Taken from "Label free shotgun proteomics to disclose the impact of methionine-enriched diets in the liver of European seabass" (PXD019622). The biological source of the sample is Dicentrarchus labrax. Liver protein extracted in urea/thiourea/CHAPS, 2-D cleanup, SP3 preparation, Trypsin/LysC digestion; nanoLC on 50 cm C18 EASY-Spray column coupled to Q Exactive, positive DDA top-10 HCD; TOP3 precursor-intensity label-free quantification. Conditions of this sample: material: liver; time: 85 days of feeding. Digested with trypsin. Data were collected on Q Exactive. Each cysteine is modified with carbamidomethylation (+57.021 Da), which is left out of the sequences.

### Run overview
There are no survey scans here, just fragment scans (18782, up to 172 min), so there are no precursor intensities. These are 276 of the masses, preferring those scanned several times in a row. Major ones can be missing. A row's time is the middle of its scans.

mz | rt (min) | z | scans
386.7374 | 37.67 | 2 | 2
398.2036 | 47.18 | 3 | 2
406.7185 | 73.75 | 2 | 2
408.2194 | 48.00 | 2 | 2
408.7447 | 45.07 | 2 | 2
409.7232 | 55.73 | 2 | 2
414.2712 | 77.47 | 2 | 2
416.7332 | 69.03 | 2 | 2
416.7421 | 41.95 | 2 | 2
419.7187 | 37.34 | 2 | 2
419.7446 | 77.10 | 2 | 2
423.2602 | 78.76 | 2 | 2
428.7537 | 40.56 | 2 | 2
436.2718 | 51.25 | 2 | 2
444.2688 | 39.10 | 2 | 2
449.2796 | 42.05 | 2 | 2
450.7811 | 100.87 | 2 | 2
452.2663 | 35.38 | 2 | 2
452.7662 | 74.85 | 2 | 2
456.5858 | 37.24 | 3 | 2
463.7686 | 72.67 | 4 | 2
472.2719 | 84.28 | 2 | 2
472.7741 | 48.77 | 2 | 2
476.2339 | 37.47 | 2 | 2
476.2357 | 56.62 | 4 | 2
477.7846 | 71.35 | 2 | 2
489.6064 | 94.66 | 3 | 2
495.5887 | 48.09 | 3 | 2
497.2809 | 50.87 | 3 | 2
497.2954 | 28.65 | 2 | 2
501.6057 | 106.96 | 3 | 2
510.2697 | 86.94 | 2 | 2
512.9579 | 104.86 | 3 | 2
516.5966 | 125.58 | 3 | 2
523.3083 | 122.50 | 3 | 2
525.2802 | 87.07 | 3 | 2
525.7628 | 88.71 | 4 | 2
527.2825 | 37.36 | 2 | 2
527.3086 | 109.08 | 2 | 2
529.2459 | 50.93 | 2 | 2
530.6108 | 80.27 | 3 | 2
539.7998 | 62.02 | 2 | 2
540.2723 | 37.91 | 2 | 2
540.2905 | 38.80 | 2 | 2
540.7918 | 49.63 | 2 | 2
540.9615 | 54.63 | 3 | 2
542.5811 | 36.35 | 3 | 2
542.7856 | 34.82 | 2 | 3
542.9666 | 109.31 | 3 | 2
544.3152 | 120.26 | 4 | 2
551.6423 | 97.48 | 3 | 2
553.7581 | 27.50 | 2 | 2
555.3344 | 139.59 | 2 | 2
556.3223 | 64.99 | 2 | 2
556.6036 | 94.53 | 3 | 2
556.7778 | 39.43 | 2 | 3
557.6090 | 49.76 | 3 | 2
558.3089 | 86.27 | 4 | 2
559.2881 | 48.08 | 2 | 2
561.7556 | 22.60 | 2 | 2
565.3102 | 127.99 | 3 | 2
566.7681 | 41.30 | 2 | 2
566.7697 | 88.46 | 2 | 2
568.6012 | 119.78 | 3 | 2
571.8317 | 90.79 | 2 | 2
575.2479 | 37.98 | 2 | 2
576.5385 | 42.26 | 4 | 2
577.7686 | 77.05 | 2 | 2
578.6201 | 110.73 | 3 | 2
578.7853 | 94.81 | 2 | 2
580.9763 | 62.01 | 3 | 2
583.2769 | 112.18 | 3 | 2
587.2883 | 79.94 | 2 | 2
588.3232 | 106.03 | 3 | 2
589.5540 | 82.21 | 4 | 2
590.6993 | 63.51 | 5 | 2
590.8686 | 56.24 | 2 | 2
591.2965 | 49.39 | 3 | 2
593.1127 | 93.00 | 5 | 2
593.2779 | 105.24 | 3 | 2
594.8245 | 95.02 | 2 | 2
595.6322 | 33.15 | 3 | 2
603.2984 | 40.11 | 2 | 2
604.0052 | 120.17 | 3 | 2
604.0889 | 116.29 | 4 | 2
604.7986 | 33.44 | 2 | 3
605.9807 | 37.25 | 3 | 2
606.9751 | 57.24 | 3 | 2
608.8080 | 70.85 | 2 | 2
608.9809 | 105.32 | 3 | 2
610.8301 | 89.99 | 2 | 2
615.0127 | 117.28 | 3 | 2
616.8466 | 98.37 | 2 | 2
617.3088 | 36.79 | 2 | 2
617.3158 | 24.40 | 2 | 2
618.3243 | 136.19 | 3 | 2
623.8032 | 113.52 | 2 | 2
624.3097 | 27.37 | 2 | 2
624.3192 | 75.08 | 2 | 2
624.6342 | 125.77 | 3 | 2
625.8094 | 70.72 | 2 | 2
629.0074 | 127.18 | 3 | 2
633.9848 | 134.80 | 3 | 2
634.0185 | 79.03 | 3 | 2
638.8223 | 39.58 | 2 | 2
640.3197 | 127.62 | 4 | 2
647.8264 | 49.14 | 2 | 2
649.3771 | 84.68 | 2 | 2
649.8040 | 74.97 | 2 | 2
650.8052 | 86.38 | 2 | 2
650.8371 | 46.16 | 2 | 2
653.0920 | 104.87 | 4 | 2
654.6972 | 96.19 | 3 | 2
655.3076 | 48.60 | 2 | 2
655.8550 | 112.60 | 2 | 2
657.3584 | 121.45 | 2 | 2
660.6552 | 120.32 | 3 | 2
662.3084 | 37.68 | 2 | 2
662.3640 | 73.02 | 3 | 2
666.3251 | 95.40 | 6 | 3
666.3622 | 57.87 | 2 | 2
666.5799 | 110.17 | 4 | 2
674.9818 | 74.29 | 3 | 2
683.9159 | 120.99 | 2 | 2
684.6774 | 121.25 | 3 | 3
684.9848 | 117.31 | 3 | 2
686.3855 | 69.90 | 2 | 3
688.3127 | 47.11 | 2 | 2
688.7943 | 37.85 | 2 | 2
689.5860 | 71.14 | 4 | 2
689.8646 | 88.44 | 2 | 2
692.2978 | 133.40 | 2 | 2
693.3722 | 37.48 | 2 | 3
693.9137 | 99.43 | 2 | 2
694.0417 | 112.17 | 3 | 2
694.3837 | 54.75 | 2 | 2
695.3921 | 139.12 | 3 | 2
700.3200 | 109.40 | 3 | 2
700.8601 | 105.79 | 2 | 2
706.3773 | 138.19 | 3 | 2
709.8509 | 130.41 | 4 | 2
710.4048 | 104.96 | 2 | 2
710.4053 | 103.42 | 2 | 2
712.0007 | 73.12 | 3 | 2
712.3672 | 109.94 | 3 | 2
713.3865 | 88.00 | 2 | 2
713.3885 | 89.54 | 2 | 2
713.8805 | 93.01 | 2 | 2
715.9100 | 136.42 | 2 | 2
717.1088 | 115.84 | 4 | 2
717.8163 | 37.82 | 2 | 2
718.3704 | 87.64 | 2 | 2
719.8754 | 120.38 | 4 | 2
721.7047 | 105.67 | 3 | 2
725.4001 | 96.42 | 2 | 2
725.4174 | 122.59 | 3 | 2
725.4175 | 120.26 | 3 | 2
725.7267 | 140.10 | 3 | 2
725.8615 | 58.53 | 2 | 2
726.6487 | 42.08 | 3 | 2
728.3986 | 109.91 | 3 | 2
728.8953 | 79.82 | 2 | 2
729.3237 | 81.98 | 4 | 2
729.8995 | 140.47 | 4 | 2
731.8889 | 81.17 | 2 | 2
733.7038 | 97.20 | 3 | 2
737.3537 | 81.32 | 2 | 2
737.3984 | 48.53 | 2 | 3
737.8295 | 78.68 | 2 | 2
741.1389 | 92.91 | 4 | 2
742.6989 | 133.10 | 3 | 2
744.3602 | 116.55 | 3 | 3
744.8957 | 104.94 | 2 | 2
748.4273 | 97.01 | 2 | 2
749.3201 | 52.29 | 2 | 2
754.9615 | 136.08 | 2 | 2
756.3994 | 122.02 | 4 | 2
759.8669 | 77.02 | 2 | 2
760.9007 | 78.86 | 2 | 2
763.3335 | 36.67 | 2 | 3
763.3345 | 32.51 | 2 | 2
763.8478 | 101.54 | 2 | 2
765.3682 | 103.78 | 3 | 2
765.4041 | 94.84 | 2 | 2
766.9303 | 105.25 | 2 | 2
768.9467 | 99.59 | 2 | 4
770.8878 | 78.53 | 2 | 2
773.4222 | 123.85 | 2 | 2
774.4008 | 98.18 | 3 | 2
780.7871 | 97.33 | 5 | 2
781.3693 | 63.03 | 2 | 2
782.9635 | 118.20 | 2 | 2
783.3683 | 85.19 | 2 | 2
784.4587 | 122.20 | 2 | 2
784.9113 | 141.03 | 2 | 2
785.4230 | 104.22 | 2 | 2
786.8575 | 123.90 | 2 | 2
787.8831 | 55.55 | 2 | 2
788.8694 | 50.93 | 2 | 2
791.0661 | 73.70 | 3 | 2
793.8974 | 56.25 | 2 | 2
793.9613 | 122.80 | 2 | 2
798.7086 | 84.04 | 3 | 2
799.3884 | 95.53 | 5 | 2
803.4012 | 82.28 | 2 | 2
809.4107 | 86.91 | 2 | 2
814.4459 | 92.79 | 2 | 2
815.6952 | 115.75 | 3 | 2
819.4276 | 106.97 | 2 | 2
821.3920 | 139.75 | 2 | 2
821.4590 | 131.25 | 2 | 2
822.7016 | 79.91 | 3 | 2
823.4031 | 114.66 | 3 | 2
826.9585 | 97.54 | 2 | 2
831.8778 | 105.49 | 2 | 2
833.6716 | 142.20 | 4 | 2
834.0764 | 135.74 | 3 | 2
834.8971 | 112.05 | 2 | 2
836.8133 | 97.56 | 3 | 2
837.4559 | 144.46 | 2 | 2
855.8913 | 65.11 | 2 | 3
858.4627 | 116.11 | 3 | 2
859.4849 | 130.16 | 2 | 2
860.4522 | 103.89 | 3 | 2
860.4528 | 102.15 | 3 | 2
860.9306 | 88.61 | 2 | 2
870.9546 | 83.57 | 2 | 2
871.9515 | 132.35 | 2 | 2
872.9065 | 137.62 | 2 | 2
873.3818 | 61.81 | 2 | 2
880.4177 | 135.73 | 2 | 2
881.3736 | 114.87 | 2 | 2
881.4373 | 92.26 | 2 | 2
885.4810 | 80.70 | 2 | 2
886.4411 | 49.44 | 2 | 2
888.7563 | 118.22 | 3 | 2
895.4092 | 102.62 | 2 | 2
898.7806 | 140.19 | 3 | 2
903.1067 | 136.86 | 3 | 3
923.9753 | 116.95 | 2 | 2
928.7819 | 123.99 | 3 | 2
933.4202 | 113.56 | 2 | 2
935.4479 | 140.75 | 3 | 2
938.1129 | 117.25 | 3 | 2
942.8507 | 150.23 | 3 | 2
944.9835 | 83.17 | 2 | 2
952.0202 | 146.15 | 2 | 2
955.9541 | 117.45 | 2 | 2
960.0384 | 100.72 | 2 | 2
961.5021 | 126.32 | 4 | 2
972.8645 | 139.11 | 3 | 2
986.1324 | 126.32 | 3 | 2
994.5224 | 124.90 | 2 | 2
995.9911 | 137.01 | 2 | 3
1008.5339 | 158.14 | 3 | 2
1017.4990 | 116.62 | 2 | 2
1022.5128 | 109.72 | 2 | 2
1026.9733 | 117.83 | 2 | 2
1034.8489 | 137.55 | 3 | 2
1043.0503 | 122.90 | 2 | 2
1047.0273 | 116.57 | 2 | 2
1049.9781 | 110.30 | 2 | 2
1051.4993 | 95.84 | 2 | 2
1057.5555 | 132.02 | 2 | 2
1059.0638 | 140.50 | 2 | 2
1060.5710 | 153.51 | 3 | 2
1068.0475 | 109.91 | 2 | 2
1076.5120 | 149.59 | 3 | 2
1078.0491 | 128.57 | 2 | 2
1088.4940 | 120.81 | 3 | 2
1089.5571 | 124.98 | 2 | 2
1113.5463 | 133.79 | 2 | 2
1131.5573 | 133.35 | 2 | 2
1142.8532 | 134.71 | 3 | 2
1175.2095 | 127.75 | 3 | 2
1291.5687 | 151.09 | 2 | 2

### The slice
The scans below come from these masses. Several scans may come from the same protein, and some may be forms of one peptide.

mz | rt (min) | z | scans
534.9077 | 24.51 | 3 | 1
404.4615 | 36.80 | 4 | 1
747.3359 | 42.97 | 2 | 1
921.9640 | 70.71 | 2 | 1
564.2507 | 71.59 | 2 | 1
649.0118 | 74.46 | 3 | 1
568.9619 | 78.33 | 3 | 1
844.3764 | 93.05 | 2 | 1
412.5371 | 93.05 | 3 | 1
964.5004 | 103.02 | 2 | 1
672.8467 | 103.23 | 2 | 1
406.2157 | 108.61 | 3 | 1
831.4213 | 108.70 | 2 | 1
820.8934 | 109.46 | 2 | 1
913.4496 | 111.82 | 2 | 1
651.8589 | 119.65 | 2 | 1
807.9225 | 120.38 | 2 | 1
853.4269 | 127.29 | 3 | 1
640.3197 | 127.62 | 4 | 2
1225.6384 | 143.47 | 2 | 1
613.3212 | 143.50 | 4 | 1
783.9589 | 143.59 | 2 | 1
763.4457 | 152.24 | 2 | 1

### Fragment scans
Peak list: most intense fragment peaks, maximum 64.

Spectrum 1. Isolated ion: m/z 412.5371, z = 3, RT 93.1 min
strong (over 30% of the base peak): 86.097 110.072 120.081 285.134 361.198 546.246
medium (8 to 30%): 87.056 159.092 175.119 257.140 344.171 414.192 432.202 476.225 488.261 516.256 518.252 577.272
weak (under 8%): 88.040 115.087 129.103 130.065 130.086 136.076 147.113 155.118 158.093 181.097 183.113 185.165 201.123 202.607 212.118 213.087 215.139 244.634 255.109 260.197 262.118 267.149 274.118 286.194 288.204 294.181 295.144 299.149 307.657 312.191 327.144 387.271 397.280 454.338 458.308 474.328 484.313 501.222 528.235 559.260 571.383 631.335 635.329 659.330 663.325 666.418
Peptide matches:
* HFFNITDWR (confident)
Source protein: Sidoreflexin (sfxn2, A0A8C4INY6)
Ions assigned: L/I immonium at 86.10, N immonium at 87.06, D immonium at 88.04, H immonium at 110.07, F immonium at 120.08, y1-NH3 at 158.09, W immonium at 159.09, y1 at 175.12, IT internal at 215.14, a2 at 257.14, FN internal at 262.12, FF-CO internal at 267.15, b2 at 285.13, FF internal at 295.14, y2-NH3 at 344.17, y2 at 361.20, b3-H2O at 414.19, b3 at 432.20, y3 at 476.23, a4 at 518.25, b4-H2O at 528.24, b4 at 546.25, y4-H2O at 559.26, y4 at 577.27, a5 at 631.34, b5 at 659.33

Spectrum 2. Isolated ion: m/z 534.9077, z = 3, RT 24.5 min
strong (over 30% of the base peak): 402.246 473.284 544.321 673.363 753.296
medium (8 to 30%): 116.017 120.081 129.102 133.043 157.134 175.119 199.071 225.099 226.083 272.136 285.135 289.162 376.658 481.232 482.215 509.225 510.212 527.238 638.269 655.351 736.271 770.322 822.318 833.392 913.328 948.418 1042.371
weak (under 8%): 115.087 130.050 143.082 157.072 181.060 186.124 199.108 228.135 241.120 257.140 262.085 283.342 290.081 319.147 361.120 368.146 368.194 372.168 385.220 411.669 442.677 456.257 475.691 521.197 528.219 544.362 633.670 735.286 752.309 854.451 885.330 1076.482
Peptide matches:
* QNFHQDCEAAINR (confident)
Source protein: Ferritin (LOC127351862, A0A8C4I394)
Ions assigned: AA-CO internal at 115.09, F immonium at 120.08, C(cam) immonium at 133.04, AA internal at 143.08, y1 at 175.12, b2-H2O at 225.10, b2-NH3 at 226.08, IN internal at 228.14, FH-CO internal at 257.14, CE-CO internal at 262.09, y2-NH3 at 272.14, FH internal at 285.14, y2 at 289.16, CE internal at 290.08, b5-H2O 2+ at 319.15, CEA internal at 361.12, b3-H2O at 372.17, b6-H2O 2+ at 376.66, y3-NH3 at 385.22, y3 at 402.25, y4-NH3 at 456.26, y4 at 473.28, b4-H2O at 509.23, b4-NH3 at 510.21, b8-H2O 2+ at 521.20, b4 at 527.24, FHQD internal at 528.22, y5 at 544.32, b5-NH3 at 638.27, y6-H2O at 655.35, y6 at 673.36, b6-H2O at 752.31, b6-NH3 at 753.30, b6 at 770.32, y7 at 833.39, b7-NH3 at 913.33, y8 at 948.42, b8-NH3 at 1042.37, y9 at 1076.48

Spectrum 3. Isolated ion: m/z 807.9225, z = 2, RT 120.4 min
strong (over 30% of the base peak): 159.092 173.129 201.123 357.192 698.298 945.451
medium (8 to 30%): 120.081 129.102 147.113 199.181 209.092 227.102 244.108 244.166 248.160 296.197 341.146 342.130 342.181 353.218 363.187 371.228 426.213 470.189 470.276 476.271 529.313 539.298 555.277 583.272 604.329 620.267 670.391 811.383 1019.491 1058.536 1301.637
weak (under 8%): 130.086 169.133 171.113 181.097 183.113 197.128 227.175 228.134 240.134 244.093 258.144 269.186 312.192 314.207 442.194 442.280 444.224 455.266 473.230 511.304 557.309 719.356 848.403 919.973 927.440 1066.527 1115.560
Peptide matches:
* TGVLWIRDELCPR (possible)
Source protein: Potassium voltage-gated channel subfamily V member 2 (A0A8C4F099), if the peptide is right
Ions assigned: W immonium at 159.09, b3-H2O at 240.13, b3 at 258.14, b4-H2O at 353.22, b4 at 371.23, y7 2+ at 473.23, a5 at 529.31, b5-H2O at 539.30, b5 at 557.31, b6 at 670.39, y7-H2O at 927.44, y7 at 945.45, y8 at 1058.54

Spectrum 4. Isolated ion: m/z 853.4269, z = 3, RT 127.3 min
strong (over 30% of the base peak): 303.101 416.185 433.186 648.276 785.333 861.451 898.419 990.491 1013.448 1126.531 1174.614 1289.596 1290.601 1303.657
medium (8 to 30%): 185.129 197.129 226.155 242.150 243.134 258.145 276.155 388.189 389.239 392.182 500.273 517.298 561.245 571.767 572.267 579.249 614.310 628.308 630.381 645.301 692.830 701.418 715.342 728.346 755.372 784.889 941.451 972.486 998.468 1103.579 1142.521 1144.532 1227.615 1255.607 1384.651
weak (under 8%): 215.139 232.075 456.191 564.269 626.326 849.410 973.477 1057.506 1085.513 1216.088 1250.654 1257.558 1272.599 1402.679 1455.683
Peptide matches:
* KPERDEWGSGIEALECALQLEK (confident)
Source protein: Ferritin (LOC127351862, A0A8C4I394)
Ions assigned: b2 at 226.16, y2-H2O at 258.15, y2 at 276.16, y3 at 389.24, y4-NH3 at 500.27, y4 at 517.30, b10 2+ at 571.77, b10 2+ 13C at 572.27, b5 at 626.33, b11 2+ at 628.31, y5 at 630.38, b12 2+ at 692.83, y6 at 701.42, b13 2+ at 728.35, b6 at 755.37, b14 2+ at 784.89, b15 2+ at 849.41, y7 at 861.45, b7 at 941.45, y8-H2O at 972.49, y8 at 990.49, b8 at 998.47, y9 at 1103.58, b10 at 1142.52, y10 at 1174.61, a11 at 1227.62, b11 at 1255.61, y11 at 1303.66, b12 at 1384.65, b13 at 1455.68

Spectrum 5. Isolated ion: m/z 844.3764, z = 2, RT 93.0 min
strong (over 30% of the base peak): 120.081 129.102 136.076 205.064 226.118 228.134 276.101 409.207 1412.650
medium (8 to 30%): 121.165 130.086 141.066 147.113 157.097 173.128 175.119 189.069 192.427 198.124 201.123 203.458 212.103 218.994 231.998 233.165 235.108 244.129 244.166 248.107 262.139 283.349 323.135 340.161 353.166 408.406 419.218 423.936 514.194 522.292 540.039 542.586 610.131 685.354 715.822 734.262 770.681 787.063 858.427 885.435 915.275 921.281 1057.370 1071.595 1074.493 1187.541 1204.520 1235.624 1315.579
Peptide matches:
* M[Oxidation]GAPQNGMAEYLFDK (confident)
Source protein: Ferritin (LOC127351862, A0A8C4I394)
Ions assigned: F immonium at 120.08, y1-H2O at 129.10, y1-NH3 at 130.09, Y immonium at 136.08, b2-CH4SO at 141.07, y1 at 147.11, GM internal at 189.07, PQ-CO internal at 198.12, b2 at 205.06, b3-CH4SO at 212.10, PQ internal at 226.12, y2-H2O at 244.13, a3 at 248.11, y2 at 262.14, b3 at 276.10, PQN internal at 340.16, y3 at 409.21, y4 at 522.29, y5 at 685.35, y7 at 885.44, y10 at 1187.54, y12 at 1412.65

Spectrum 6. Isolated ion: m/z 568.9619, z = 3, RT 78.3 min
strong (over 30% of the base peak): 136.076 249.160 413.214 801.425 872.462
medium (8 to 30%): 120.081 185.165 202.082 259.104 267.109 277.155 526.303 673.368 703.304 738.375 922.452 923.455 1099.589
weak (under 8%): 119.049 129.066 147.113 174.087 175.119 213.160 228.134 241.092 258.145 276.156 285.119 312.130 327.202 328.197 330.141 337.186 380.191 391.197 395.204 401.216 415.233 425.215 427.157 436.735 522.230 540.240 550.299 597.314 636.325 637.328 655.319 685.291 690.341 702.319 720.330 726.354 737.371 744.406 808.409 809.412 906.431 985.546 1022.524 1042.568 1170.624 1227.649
Peptide matches:
* YLNSGAGGLAGAFIHEK (confident)
Source protein: Kynureninase (KYNU, A0A8C4ECR1)
Ions assigned: F immonium at 120.08, GA internal at 129.07, Y immonium at 136.08, y1 at 147.11, NS-CO internal at 174.09, NS internal at 202.08, LN internal at 228.13, NSG-H2O internal at 241.09, a2 at 249.16, y2-H2O at 258.15, NSG internal at 259.10, HE internal at 267.11, y2 at 276.16, b2 at 277.16, NSGA internal at 330.14, y5 2+ at 337.19, IHE internal at 380.19, b3 at 391.20, y3-H2O at 395.20, y7 2+ at 401.22, y3 at 413.21, y8 2+ at 436.74, y4 at 526.30, y11 2+ at 550.30, y5 at 673.37, b8-H2O at 702.32, b8-NH3 at 703.30, b8 at 720.33, y6 at 744.41, y7 at 801.43, y8 at 872.46, y9 at 985.55, y10 at 1042.57, y11 at 1099.59, y12 at 1170.62, y13 at 1227.65
Probably mixed in: IVNATGFWAR, 2+, precursor 567.81. Ions: y1 at 175.12, b2 at 213.16, b3 at 327.20, y5 at 636.33, y6 at 737.37, y7 at 808.41, y8 at 922.45

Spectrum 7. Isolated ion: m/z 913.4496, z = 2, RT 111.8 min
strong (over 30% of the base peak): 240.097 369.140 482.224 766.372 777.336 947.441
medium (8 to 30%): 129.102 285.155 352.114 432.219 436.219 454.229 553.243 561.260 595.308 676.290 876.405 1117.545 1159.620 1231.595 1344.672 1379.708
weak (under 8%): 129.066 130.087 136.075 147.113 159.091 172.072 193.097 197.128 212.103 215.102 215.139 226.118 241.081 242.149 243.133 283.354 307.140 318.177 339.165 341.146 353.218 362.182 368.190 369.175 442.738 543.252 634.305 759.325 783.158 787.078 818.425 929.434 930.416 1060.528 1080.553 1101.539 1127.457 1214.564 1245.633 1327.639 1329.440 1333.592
Peptide matches:
* [Gln->pyro-Glu]-QQEILNGIAVTDENGNK (confident)
Source protein: Sidoreflexin (sfxn2, A0A8C4INY6)
Ions assigned: y1-H2O at 129.10, y1-NH3 at 130.09, y1 at 147.11, NG internal at 172.07, a2 at 212.10, EI-CO internal at 215.14, b2 at 240.10, GIA internal at 242.15, EI internal at 243.13, LNG internal at 285.16, y3 at 318.18, a3 at 341.15, b3-NH3 at 352.11, b3 at 369.14, y4 at 432.22, a4 at 454.23, b4 at 482.22, y5-H2O at 543.25, y5 at 561.26, b5 at 595.31, y6 at 676.29, y7-H2O at 759.33, b7 at 766.37, y7 at 777.34, y8 at 876.41, y9-H2O at 929.43, y9-NH3 at 930.42, y9 at 947.44, y10 at 1060.53, y11 at 1117.55, y12-NH3 at 1214.56, y12 at 1231.60, y13-NH3 at 1327.64, y13 at 1344.67

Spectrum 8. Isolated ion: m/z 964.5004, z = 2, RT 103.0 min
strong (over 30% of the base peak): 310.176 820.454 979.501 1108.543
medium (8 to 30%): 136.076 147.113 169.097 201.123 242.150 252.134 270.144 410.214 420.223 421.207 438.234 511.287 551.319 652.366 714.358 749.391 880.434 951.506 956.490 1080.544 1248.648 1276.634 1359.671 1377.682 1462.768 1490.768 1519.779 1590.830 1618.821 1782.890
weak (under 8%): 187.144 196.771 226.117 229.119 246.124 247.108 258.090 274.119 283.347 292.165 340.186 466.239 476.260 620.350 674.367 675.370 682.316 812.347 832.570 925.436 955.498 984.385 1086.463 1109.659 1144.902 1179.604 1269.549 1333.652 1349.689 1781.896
Peptide matches:
* VN[Ammonia-loss]GRPLEMVEPATLQYK (likely)
Source protein: Small ribosomal subunit protein uS9 (rps16, A0A8C4I373), if the peptide is right
Ions assigned: Y immonium at 136.08, y1 at 147.11, a2 at 169.10, VE-CO internal at 201.12, a3 at 226.12, VE internal at 229.12, LQ internal at 242.15, PAT-H2O internal at 252.13, PAT internal at 270.14, y2-H2O at 292.17, y2 at 310.18, PLE internal at 340.19, b4 at 410.21, y3-H2O at 420.22, y3-NH3 at 421.21, y3 at 438.23, PATLQ internal at 511.29, y4 at 551.32, b6 at 620.35, y5 at 652.37, b7 at 749.39, y7 at 820.45, b8 at 880.43, a9 at 951.51, prec-H2O 2+ at 955.50, b9 at 979.50, a10 at 1080.54, b10 at 1108.54, y10 at 1179.60, b12 at 1276.63, a13 at 1349.69, b13-H2O at 1359.67, b13 at 1377.68, a14 at 1462.77, b14 at 1490.77, a15 at 1590.83, b15 at 1618.82, b16 at 1781.90, b16 13C at 1782.89

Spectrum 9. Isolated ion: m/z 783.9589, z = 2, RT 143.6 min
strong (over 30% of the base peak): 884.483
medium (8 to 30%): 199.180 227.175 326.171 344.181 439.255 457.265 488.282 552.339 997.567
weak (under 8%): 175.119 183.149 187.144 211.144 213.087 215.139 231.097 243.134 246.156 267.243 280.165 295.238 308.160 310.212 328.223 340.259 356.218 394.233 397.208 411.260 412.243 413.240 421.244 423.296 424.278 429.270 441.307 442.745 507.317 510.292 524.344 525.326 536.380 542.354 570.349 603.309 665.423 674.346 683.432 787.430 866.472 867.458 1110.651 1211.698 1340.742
Peptide matches:
* LLETLLPLADLEAR (likely)
Ions assigned: y1 at 175.12, LP-CO internal at 183.15, TL-CO internal at 187.14, a2 at 199.18, LP internal at 211.14, ET-H2O internal at 213.09, TL internal at 215.14, b2 at 227.18, ET internal at 231.10, LE internal at 243.13, y2 at 246.16, LET-H2O internal at 326.17, a3 at 328.22, LET internal at 344.18, b3 at 356.22, PLAD internal at 397.21, LADL internal at 413.24, a4 at 429.27, b4-H2O at 439.26, y8 2+ at 442.75, b4 at 457.27, y4 at 488.28, PLADL internal at 510.29, a5 at 542.35, b5-H2O at 552.34, b5 at 570.35, y5 at 603.31, b6-H2O at 665.42, y6 at 674.35, b6 at 683.43, y7 at 787.43, y8-H2O at 866.47, y8-NH3 at 867.46, y8 at 884.48, y9 at 997.57, y10 at 1110.65, y11 at 1211.70, y12 at 1340.74

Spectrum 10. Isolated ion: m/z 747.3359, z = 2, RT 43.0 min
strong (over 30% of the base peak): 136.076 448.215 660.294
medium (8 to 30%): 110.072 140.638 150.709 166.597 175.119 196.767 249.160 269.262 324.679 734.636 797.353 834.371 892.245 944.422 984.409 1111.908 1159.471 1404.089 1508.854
Peptide matches:
* LYDSAFHPDTGDR (probable)
Source protein: Sidoreflexin (sfxn2, A0A8C4INY6)
Ions assigned: H immonium at 110.07, Y immonium at 136.08, y1 at 175.12, a2 at 249.16, y4 at 448.22, y6 at 660.29, y7 at 797.35, b7 at 834.37, y8 at 944.42

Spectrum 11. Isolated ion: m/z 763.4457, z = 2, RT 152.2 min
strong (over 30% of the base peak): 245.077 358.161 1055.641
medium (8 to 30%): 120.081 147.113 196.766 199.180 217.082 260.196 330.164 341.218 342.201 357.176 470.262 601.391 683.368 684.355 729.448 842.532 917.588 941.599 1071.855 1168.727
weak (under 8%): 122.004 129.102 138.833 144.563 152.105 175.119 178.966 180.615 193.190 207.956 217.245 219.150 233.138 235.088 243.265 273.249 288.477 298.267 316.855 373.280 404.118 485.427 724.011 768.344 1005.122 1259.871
Peptide matches:
* DEILNVLQDILLK (confident)
Source protein: E3 ubiquitin-protein ligase listerin (ltn1, A0A8C4H2C9)
Ions assigned: y1-H2O at 129.10, y1 at 147.11, a2 at 217.08, b2 at 245.08, y2 at 260.20, a3 at 330.16, ILN internal at 341.22, DIL internal at 342.20, LQD internal at 357.18, b3 at 358.16, y3 at 373.28, EILN internal at 470.26, y5 at 601.39, b6 at 684.36, y6 at 729.45, y7 at 842.53, y8 at 941.60, y9 at 1055.64, y10 at 1168.73

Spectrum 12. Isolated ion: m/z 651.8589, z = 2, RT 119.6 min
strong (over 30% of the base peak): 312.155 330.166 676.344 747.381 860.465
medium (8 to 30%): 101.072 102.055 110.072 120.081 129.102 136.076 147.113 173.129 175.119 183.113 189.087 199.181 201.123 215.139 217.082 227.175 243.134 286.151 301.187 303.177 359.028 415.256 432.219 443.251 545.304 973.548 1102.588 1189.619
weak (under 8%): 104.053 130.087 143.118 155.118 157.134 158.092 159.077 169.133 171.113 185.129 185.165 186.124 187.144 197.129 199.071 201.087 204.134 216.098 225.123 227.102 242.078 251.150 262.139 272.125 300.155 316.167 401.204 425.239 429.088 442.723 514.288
Peptide matches:
* ISELIAMLEQR (confident)
Source protein: POF1B actin binding protein (pof1b, A0A8P4GFX7)
Ions assigned: Q immonium at 101.07, E immonium at 102.06, M immonium at 104.05, IA-CO internal at 157.13, y1-NH3 at 158.09, a2 at 173.13, y1 at 175.12, b2-H2O at 183.11, IA internal at 185.13, SE-CO internal at 189.09, SE-H2O internal at 199.07, LI-CO internal at 199.18, b2 at 201.12, EL-CO internal at 215.14, SE internal at 217.08, EL-H2O internal at 225.12, LI internal at 227.18, EL internal at 243.13, y2-NH3 at 286.15, y2 at 303.18, b3-H2O at 312.16, IAM internal at 316.17, b3 at 330.17, a4 at 415.26, b4-H2O at 425.24, y3 at 432.22, b4 at 443.25, y4 at 545.30, y5 at 676.34, y6 at 747.38, y7 at 860.47, y8 at 973.55, y9 at 1102.59, y10 at 1189.62

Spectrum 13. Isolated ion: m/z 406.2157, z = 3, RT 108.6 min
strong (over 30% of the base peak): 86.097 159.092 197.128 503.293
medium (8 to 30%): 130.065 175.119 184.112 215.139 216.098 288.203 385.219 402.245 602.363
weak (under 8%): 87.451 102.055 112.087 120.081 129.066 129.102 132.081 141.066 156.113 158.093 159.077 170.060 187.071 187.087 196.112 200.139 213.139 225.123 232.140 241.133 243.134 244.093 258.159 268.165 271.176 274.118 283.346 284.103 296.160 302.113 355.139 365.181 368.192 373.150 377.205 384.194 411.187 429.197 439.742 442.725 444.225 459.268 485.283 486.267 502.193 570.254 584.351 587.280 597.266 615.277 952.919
Peptide matches:
* ELADWVTNLR (confident)
Source protein: Ferritin (LOC127351862, A0A8C4I394)
Ions assigned: L/I immonium at 86.10, a1 at 102.06, R-NH3 immonium at 112.09, y1-NH3 at 158.09, AD-CO internal at 159.08, W immonium at 159.09, y1 at 175.12, AD internal at 187.07, a2 at 215.14, TN internal at 216.10, b2-H2O at 225.12, b2 at 243.13, y2-NH3 at 271.18, DW-CO internal at 274.12, y2 at 288.20, b3-H2O at 296.16, DW internal at 302.11, ADW internal at 373.15, y3-NH3 at 385.22, y3 at 402.25, b4-H2O at 411.19, b4 at 429.20, y4-H2O at 485.28, y4-NH3 at 486.27, y4 at 503.29, y5-H2O at 584.35, a5 at 587.28, b5-H2O at 597.27, y5 at 602.36, b5 at 615.28

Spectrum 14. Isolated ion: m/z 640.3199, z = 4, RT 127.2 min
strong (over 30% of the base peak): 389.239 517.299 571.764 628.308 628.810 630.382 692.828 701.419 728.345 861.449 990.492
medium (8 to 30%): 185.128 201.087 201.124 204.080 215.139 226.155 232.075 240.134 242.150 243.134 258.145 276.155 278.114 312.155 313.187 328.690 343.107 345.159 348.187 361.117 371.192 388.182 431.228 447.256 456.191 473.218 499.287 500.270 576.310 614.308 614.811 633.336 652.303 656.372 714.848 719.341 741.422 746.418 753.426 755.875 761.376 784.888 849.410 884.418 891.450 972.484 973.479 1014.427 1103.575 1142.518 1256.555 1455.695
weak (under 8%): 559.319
Same neutral mass as scan 4, at another charge and at about the same time. Recurring here: that scan's y2, y3, y4, y5, y6, y7, y8 and y9.
Peptide matches:
* KPERDEWGSGIEALECALQLEK (confident)
Source protein: Ferritin (LOC127351862, A0A8C4I394)
Ions assigned: AL internal at 185.13, EA internal at 201.09, CA-CO internal at 204.08, IE-CO internal at 215.14, b2 at 226.16, CA internal at 232.08, LQ internal at 242.15, IE internal at 243.13, y2-H2O at 258.15, y2 at 276.16, ALQ internal at 313.19, ECA-H2O internal at 343.11, CAL internal at 345.16, ECA internal at 361.12, QLE internal at 371.19, y3 at 389.24, y7 2+ at 431.23, CALQ internal at 473.22, y4-H2O at 499.29, y4-NH3 at 500.27, y4 at 517.30, b10 2+ at 571.76, b11 2+ at 628.31, b11 2+ 13C at 628.81, y5 at 630.38, b12 2+ at 692.83, y6 at 701.42, b13-H2O 2+ at 719.34, b13 2+ at 728.35, b14 2+ at 784.89, b15 2+ at 849.41, y7 at 861.45, y8-H2O at 972.48, y8-H2O 13C at 973.48, y8 at 990.49, y9 at 1103.58, b10 at 1142.52, b13 at 1455.70

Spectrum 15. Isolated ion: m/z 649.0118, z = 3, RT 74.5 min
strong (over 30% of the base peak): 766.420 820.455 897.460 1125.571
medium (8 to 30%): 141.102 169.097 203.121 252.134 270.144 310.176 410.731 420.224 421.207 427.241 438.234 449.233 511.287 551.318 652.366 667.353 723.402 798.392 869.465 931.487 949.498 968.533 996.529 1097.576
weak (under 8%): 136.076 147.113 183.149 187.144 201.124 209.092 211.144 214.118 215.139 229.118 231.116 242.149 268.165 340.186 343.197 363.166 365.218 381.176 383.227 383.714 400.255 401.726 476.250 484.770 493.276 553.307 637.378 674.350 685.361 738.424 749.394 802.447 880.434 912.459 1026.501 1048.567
Peptide matches:
* VNGRPLEMVEPATLQYK (confident)
Source protein: Small ribosomal subunit protein uS9 (rps16, A0A8C4I373)
Ions assigned: Y immonium at 136.08, PA-CO internal at 141.10, y1 at 147.11, PA internal at 169.10, PL-CO internal at 183.15, TL-CO internal at 187.14, VE-CO internal at 201.12, MV-CO internal at 203.12, PL internal at 211.14, b2 at 214.12, TL internal at 215.14, VE internal at 229.12, MV internal at 231.12, LQ internal at 242.15, PAT-H2O internal at 252.13, PAT internal at 270.14, y2 at 310.18, PLE internal at 340.19, TLQ internal at 343.20, PATL internal at 383.23, b7 2+ at 383.71, y7-H2O 2+ at 401.73, y7 2+ at 410.73, y3-H2O at 420.22, y3-NH3 at 421.21, b4 at 427.24, y3 at 438.23, b8 2+ at 449.23, PATLQ internal at 511.29, y4 at 551.32, b6 at 637.38, y5 at 652.37, PATLQY internal at 674.35, y6 at 723.40, a7 at 738.42, b7-NH3 at 749.39, b7 at 766.42, y7-H2O at 802.45, y7 at 820.46, a8 at 869.47, b8-NH3 at 880.43, b8 at 897.46, y8-H2O at 931.49, y8 at 949.50, a9 at 968.53, b9 at 996.53, y9 at 1048.57, a10 at 1097.58, b10 at 1125.57

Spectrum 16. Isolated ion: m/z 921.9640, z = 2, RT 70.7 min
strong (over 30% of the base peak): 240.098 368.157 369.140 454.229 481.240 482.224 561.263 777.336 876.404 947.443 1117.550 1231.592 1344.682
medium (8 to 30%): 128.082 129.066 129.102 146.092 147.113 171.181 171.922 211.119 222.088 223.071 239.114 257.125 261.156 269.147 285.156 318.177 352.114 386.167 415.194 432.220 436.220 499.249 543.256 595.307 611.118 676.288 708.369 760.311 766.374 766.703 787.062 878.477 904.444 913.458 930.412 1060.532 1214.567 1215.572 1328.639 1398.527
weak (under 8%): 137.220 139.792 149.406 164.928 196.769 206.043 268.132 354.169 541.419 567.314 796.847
Compared with scan 7, this peptide measures about 17.03 Da heavier. The peaks in common include scan 7's y6, y7, y8, y9, y10, y11, y12 and y13. Shifted by that mass: that scan's b2 to 257.13, b3 to 386.17, b4 to 499.25.
Peptide matches:
* QQEILNGIAVTDENGNK (confident)
Source protein: Sidoreflexin (sfxn2, A0A8C4INY6)
Ions assigned: y1-H2O at 129.10, y1 at 147.11, b2-H2O at 239.11, b2-NH3 at 240.10, b2 at 257.13, y2 at 261.16, LNG internal at 285.16, y3 at 318.18, b3-H2O at 368.16, b3-NH3 at 369.14, b3 at 386.17, y4-NH3 at 415.19, y4 at 432.22, b4-H2O at 481.24, b4-NH3 at 482.22, b4 at 499.25, y5-H2O at 543.26, y5 at 561.26, b5-NH3 at 595.31, y6 at 676.29, b6-H2O at 708.37, y7-NH3 at 760.31, b7-NH3 at 766.37, y7 at 777.34, y8 at 876.40, b8-H2O at 878.48, prec-NH3 2+ at 913.46, y9-NH3 at 930.41, y9 at 947.44, y10 at 1060.53, y11 at 1117.55, y12-NH3 at 1214.57, y12-NH3 13C at 1215.57, y12 at 1231.59, y13 at 1344.68

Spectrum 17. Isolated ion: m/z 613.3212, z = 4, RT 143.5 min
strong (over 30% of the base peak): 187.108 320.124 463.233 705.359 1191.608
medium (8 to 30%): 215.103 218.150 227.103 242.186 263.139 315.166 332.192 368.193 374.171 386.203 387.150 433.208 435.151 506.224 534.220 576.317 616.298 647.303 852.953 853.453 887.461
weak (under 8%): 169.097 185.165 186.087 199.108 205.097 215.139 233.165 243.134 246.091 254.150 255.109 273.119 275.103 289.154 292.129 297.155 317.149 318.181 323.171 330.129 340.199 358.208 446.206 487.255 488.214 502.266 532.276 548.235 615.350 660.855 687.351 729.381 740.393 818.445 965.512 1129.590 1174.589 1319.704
Peptide matches:
* DVDGFLVGGASLKPEFIEIMNAK (confident)
Source protein: Triosephosphate isomerase (tpi1b, A0A8C4EEL3)
Ions assigned: NA internal at 186.09, a2 at 187.11, PE-CO internal at 199.11, GF internal at 205.10, b2 at 215.10, IE-CO internal at 215.14, y2 at 218.15, PE internal at 227.10, LK internal at 242.19, IE internal at 243.13, MN internal at 246.09, GGAS internal at 273.12, y3-NH3 at 315.17, GFL internal at 318.18, DGF internal at 320.12, b3 at 330.13, y3 at 332.19, PEF internal at 374.17, b4 at 387.15, DGFL internal at 433.21, y4-NH3 at 446.21, y4 at 463.23, PEFI internal at 487.26, EIMN internal at 488.21, KPEF internal at 502.27, a5 at 506.22, b5 at 534.22, y5 at 576.32, PEFIE internal at 616.30, b6 at 647.30, y6-H2O at 687.35, y6 at 705.36, PEFIEI internal at 729.38, y7 at 818.45, y16 2+ at 852.95, y16 2+ 13C at 853.45, y8 at 965.51, y10-NH3 at 1174.59, y10 at 1191.61, y11 at 1319.70

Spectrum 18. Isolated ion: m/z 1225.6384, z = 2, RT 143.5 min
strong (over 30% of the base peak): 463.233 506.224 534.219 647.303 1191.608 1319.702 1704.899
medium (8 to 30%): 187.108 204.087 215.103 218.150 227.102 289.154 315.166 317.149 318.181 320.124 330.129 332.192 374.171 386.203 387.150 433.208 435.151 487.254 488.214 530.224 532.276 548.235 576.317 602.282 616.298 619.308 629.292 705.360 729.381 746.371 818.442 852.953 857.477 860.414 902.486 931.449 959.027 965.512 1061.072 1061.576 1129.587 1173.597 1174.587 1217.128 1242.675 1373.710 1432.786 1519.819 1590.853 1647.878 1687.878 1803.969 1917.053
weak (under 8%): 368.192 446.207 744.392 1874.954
The same neutral mass as scan 17, at another charge and at about the same time. Shared peaks include scan 17's y4, y5, y6, y7, y8, y10, y11 and y16 2+.
Peptide matches:
* DVDGFLVGGASLKPEFIEIMNAK (confident)
Source protein: Triosephosphate isomerase (tpi1b, A0A8C4EEL3)
Ions assigned: a2 at 187.11, b2 at 215.10, y2 at 218.15, PE internal at 227.10, y3-NH3 at 315.17, GFL internal at 318.18, DGF internal at 320.12, b3 at 330.13, y3 at 332.19, PEF internal at 374.17, b4 at 387.15, DGFL internal at 433.21, y4-NH3 at 446.21, y4 at 463.23, PEFI internal at 487.25, EIMN internal at 488.21, a5 at 506.22, b5 at 534.22, y5 at 576.32, PEFIE internal at 616.30, a6 at 619.31, b6-H2O at 629.29, b6 at 647.30, y6 at 705.36, PEFIEI internal at 729.38, b7 at 746.37, y7 at 818.44, y16 2+ at 852.95, b9 at 860.41, y17 2+ at 902.49, b10 at 931.45, y18 2+ at 959.03, y8 at 965.51, y20 2+ at 1061.07, y20 2+ 13C at 1061.58, y10-H2O at 1173.60, y10-NH3 at 1174.59, y10 at 1191.61, prec-NH3 2+ at 1217.13, y11 at 1319.70, y12 at 1432.79, y13 at 1519.82, y14 at 1590.85, y15 at 1647.88, y16-NH3 at 1687.88, y16 at 1704.90, y17 at 1803.97, b18 at 1874.95, y18 at 1917.05

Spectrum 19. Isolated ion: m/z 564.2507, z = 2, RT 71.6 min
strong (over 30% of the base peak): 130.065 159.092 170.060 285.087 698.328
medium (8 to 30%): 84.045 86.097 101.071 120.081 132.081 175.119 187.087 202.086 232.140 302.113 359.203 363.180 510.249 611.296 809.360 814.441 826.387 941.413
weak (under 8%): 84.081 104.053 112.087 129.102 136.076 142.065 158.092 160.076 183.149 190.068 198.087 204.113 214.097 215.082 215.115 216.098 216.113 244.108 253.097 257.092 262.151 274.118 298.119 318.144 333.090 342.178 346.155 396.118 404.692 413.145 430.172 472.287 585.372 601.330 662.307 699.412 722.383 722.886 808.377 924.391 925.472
Peptide matches:
* WDQSTFMGR (confident)
Source protein: Sidoreflexin (sfxn2, A0A8C4INY6)
Ions assigned: Q-NH3 immonium at 84.05, Q immonium at 101.07, M immonium at 104.05, R-NH3 immonium at 112.09, F immonium at 120.08, y1-NH3 at 158.09, W immonium at 159.09, y1 at 175.12, QS-H2O internal at 198.09, y2-NH3 at 215.12, QS internal at 216.10, y2 at 232.14, a2 at 274.12, b2 at 302.11, y3-NH3 at 346.16, y3 at 363.18, y7-H2O 2+ at 404.69, b3-NH3 at 413.15, b3 at 430.17, y4 at 510.25, y5 at 611.30, y6 at 698.33, y7-H2O at 808.38, y7-NH3 at 809.36, y7 at 826.39, y8-NH3 at 924.39, y8 at 941.41

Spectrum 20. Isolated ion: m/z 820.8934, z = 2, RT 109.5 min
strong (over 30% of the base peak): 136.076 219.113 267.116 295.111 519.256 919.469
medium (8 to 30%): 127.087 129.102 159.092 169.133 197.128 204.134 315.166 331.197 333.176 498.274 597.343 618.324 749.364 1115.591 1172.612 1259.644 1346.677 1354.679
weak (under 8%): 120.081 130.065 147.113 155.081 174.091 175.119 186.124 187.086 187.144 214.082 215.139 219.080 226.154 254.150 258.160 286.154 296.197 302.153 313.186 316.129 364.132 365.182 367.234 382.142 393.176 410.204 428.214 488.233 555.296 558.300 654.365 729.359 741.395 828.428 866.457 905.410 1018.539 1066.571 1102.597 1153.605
Peptide matches:
* YMSSGPVVAMVWEGK (confident)
Source protein: Nucleoside diphosphate kinase (LOC127372923, A0A8C4GH80)
Ions assigned: GP-CO internal at 127.09, y1-H2O at 129.10, Y immonium at 136.08, y1 at 147.11, GP internal at 155.08, W immonium at 159.09, PV-CO internal at 169.13, y2-H2O at 186.12, PV internal at 197.13, y2 at 204.13, MS internal at 219.08, GPV internal at 254.15, VW-CO internal at 258.16, a2 at 267.12, VW internal at 286.15, b2 at 295.11, PVV internal at 296.20, VAM internal at 302.15, y3-H2O at 315.17, WE internal at 316.13, y3 at 333.18, b3-H2O at 364.13, PVVA internal at 367.23, b3 at 382.14, AMVW internal at 488.23, PVVAM internal at 498.27, y4 at 519.26, y10 2+ at 558.30, PVVAMV internal at 597.34, y5 at 618.32, y6 at 749.36, y8 at 919.47, y9 at 1018.54, y10 at 1115.59, y11 at 1172.61, y12 at 1259.64, y13 at 1346.68

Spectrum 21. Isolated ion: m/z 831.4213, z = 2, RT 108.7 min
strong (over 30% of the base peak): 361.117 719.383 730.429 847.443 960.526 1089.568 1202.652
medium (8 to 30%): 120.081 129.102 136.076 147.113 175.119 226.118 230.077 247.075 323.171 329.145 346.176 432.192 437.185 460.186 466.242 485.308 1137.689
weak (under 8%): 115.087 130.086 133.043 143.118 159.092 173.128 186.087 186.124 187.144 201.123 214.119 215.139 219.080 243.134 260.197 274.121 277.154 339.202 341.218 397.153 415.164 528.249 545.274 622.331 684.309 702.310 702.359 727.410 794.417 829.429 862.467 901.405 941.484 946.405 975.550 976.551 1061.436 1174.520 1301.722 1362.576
Peptide matches:
* MN[Deamidated]NVLELQPGVSGFR (probable)
Source protein: Kynureninase (KYNU, A0A8C4ECR1)
Ions assigned: F immonium at 120.08, y1 at 175.12, NV-CO internal at 186.12, NV internal at 214.12, LE-CO internal at 215.14, a2 at 219.08, QP internal at 226.12, N[Deamidated]N internal at 230.08, LE internal at 243.13, b2 at 247.08, N[Deamidated]NV internal at 329.15, LQP internal at 339.20, b3 at 361.12, a4 at 432.19, b4 at 460.19, y4 at 466.24, PGVSGF internal at 545.27, y6 at 622.33, b6-H2O at 684.31, b6 at 702.31, y7-NH3 at 702.36, y7 at 719.38, y8-H2O at 829.43, y8 at 847.44, y9 at 960.53, y10 at 1089.57, y11 at 1202.65, y12 at 1301.72

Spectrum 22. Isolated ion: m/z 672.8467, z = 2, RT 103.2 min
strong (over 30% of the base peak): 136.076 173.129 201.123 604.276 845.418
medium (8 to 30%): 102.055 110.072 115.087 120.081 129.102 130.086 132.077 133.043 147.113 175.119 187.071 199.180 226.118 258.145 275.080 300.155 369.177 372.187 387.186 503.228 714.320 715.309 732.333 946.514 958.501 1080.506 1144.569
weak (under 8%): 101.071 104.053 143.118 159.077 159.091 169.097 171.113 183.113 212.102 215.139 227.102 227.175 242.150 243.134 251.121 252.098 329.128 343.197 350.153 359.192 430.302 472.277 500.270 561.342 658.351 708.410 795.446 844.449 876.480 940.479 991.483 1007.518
Peptide matches:
* SLGELIQTMN[Ammonia-loss]GAK (likely)
Source protein: Triosephosphate isomerase (tpi1b, A0A8C4EEL3), if the peptide is right
Ions assigned: Q immonium at 101.07, E immonium at 102.06, M immonium at 104.05, y1-H2O at 129.10, y1-NH3 at 130.09, LG-CO internal at 143.12, y1 at 147.11, GE-CO internal at 159.08, LG internal at 171.11, a2 at 173.13, b2-H2O at 183.11, GE internal at 187.07, LI-CO internal at 199.18, b2 at 201.12, EL-CO internal at 215.14, LI internal at 227.18, IQ internal at 242.15, EL internal at 243.13, b3 at 258.15, LGE internal at 300.16, IQT internal at 343.20, a4 at 359.19, b4-H2O at 369.18, y4 at 372.19, b4 at 387.19, a5 at 472.28, b5 at 500.27, y5 at 503.23, y6 at 604.28, y7-H2O at 714.32, y7-NH3 at 715.31, y7 at 732.33, y8 at 845.42, y9 at 958.50, y11 at 1144.57

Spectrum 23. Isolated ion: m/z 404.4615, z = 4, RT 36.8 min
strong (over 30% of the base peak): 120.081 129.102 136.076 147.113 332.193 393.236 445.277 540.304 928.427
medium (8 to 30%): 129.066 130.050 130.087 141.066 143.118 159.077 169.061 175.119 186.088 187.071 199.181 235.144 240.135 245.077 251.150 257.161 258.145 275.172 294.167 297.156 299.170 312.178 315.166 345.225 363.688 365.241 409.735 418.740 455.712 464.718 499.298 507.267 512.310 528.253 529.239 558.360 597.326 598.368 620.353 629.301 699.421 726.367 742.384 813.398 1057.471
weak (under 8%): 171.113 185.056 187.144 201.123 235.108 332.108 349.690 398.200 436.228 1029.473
Peptide matches:
* RHVFGESDELIGQK (confident)
Source protein: Triosephosphate isomerase (tpi1b, A0A8C4EEL3)
Ions assigned: F immonium at 120.08, y1-H2O at 129.10, y1-NH3 at 130.09, IG-CO internal at 143.12, y1 at 147.11, GE-CO internal at 159.08, GE-H2O internal at 169.06, IG internal at 171.11, GQ internal at 186.09, GE internal at 187.07, DE internal at 245.08, y2-H2O at 257.16, y2-NH3 at 258.15, y2 at 275.17, b2 at 294.17, IGQ internal at 299.17, y3-NH3 at 315.17, ESD internal at 332.11, y3 at 332.19, b6 2+ at 363.69, a3 at 365.24, b3 at 393.24, b7-H2O 2+ at 398.20, y8-H2O 2+ at 436.23, y4 at 445.28, b8-H2O 2+ at 455.71, b8 2+ at 464.72, a4 at 512.31, b9 2+ at 529.24, b4 at 540.30, y5 at 558.36, b5 at 597.33, b6 at 726.37, b7 at 813.40, b8 at 928.43, a9 at 1029.47, b9 at 1057.47

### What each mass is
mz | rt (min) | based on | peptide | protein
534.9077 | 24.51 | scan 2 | QNFHQDCEAAINR | Ferritin (A0A8C4I394)
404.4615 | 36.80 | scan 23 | RHVFGESDELIGQK | tpi1b
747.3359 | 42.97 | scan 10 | LYDSAFHPDTGDR | sfxn2
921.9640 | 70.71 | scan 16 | QQEILNGIAVTDENGNK | sfxn2
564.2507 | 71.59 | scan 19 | WDQSTFMGR | sfxn2
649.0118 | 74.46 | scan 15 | VNGRPLEMVEPATLQYK | rps16
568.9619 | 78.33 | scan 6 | YLNSGAGGLAGAFIHEK | KYNU
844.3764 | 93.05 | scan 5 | M[Oxidation]GAPQNGMAEYLFDK | Ferritin (A0A8C4I394)
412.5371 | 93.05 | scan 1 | HFFNITDWR | sfxn2
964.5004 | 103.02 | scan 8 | VN[Ammonia-loss]GRPLEMVEPATLQYK (uncertain) | rps16, if the peptide is right
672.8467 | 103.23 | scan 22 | SLGELIQTMN[Ammonia-loss]GAK (uncertain) | tpi1b, if the peptide is right
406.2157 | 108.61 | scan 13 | ELADWVTNLR | Ferritin (A0A8C4I394)
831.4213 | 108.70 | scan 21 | MN[Deamidated]NVLELQPGVSGFR | KYNU
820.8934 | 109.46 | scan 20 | YMSSGPVVAMVWEGK | Nucleoside diphosphate kinase (A0A8C4GH80)
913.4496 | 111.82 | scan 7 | [Gln->pyro-Glu]-QQEILNGIAVTDENGNK | sfxn2
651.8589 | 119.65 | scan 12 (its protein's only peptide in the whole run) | ISELIAMLEQR | pof1b (rests on one peptide)
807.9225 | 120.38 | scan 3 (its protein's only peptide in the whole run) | TGVLWIRDELCPR (only a guess) | Potassium voltage-gated channel subfamily V member 2 (A0A8C4F099), if the peptide is right (rests on one peptide)
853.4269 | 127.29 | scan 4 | KPERDEWGSGIEALECALQLEK | Ferritin (A0A8C4I394)
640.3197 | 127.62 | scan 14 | KPERDEWGSGIEALECALQLEK | Ferritin (A0A8C4I394)
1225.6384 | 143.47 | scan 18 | DVDGFLVGGASLKPEFIEIMNAK | tpi1b
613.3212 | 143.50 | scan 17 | DVDGFLVGGASLKPEFIEIMNAK | tpi1b
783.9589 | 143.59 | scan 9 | LLETLLPLADLEAR (uncertain) | -
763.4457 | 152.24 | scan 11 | DEILNVLQDILLK | ltn1

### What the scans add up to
- Scans 1, 7, 10, 16 and 19: 4 peptides of Sidoreflexin (sfxn2, A0A8C4INY6). These scans cover residues 13-21, 24-32, 71-83 and 195-211 of its 320 residues.
- Scans 2, 4, 5, 13 and 14: 4 peptides of Ferritin (LOC127351862, A0A8C4I394). These scans cover residues 8-20, 85-106, 145-154 and 156-170 of its 178 residues.
- Scans 6 and 21: 2 peptides of Kynureninase (KYNU, A0A8C4ECR1). These scans cover residues 277-293 and 316-330 of its 469 residues.
- Scans 17, 18 and 23: 2 peptides of Triosephosphate isomerase (tpi1b, A0A8C4EEL3). These scans cover residues 98-111 and 224-246 of its 247 residues. Scan 22 may belong here too.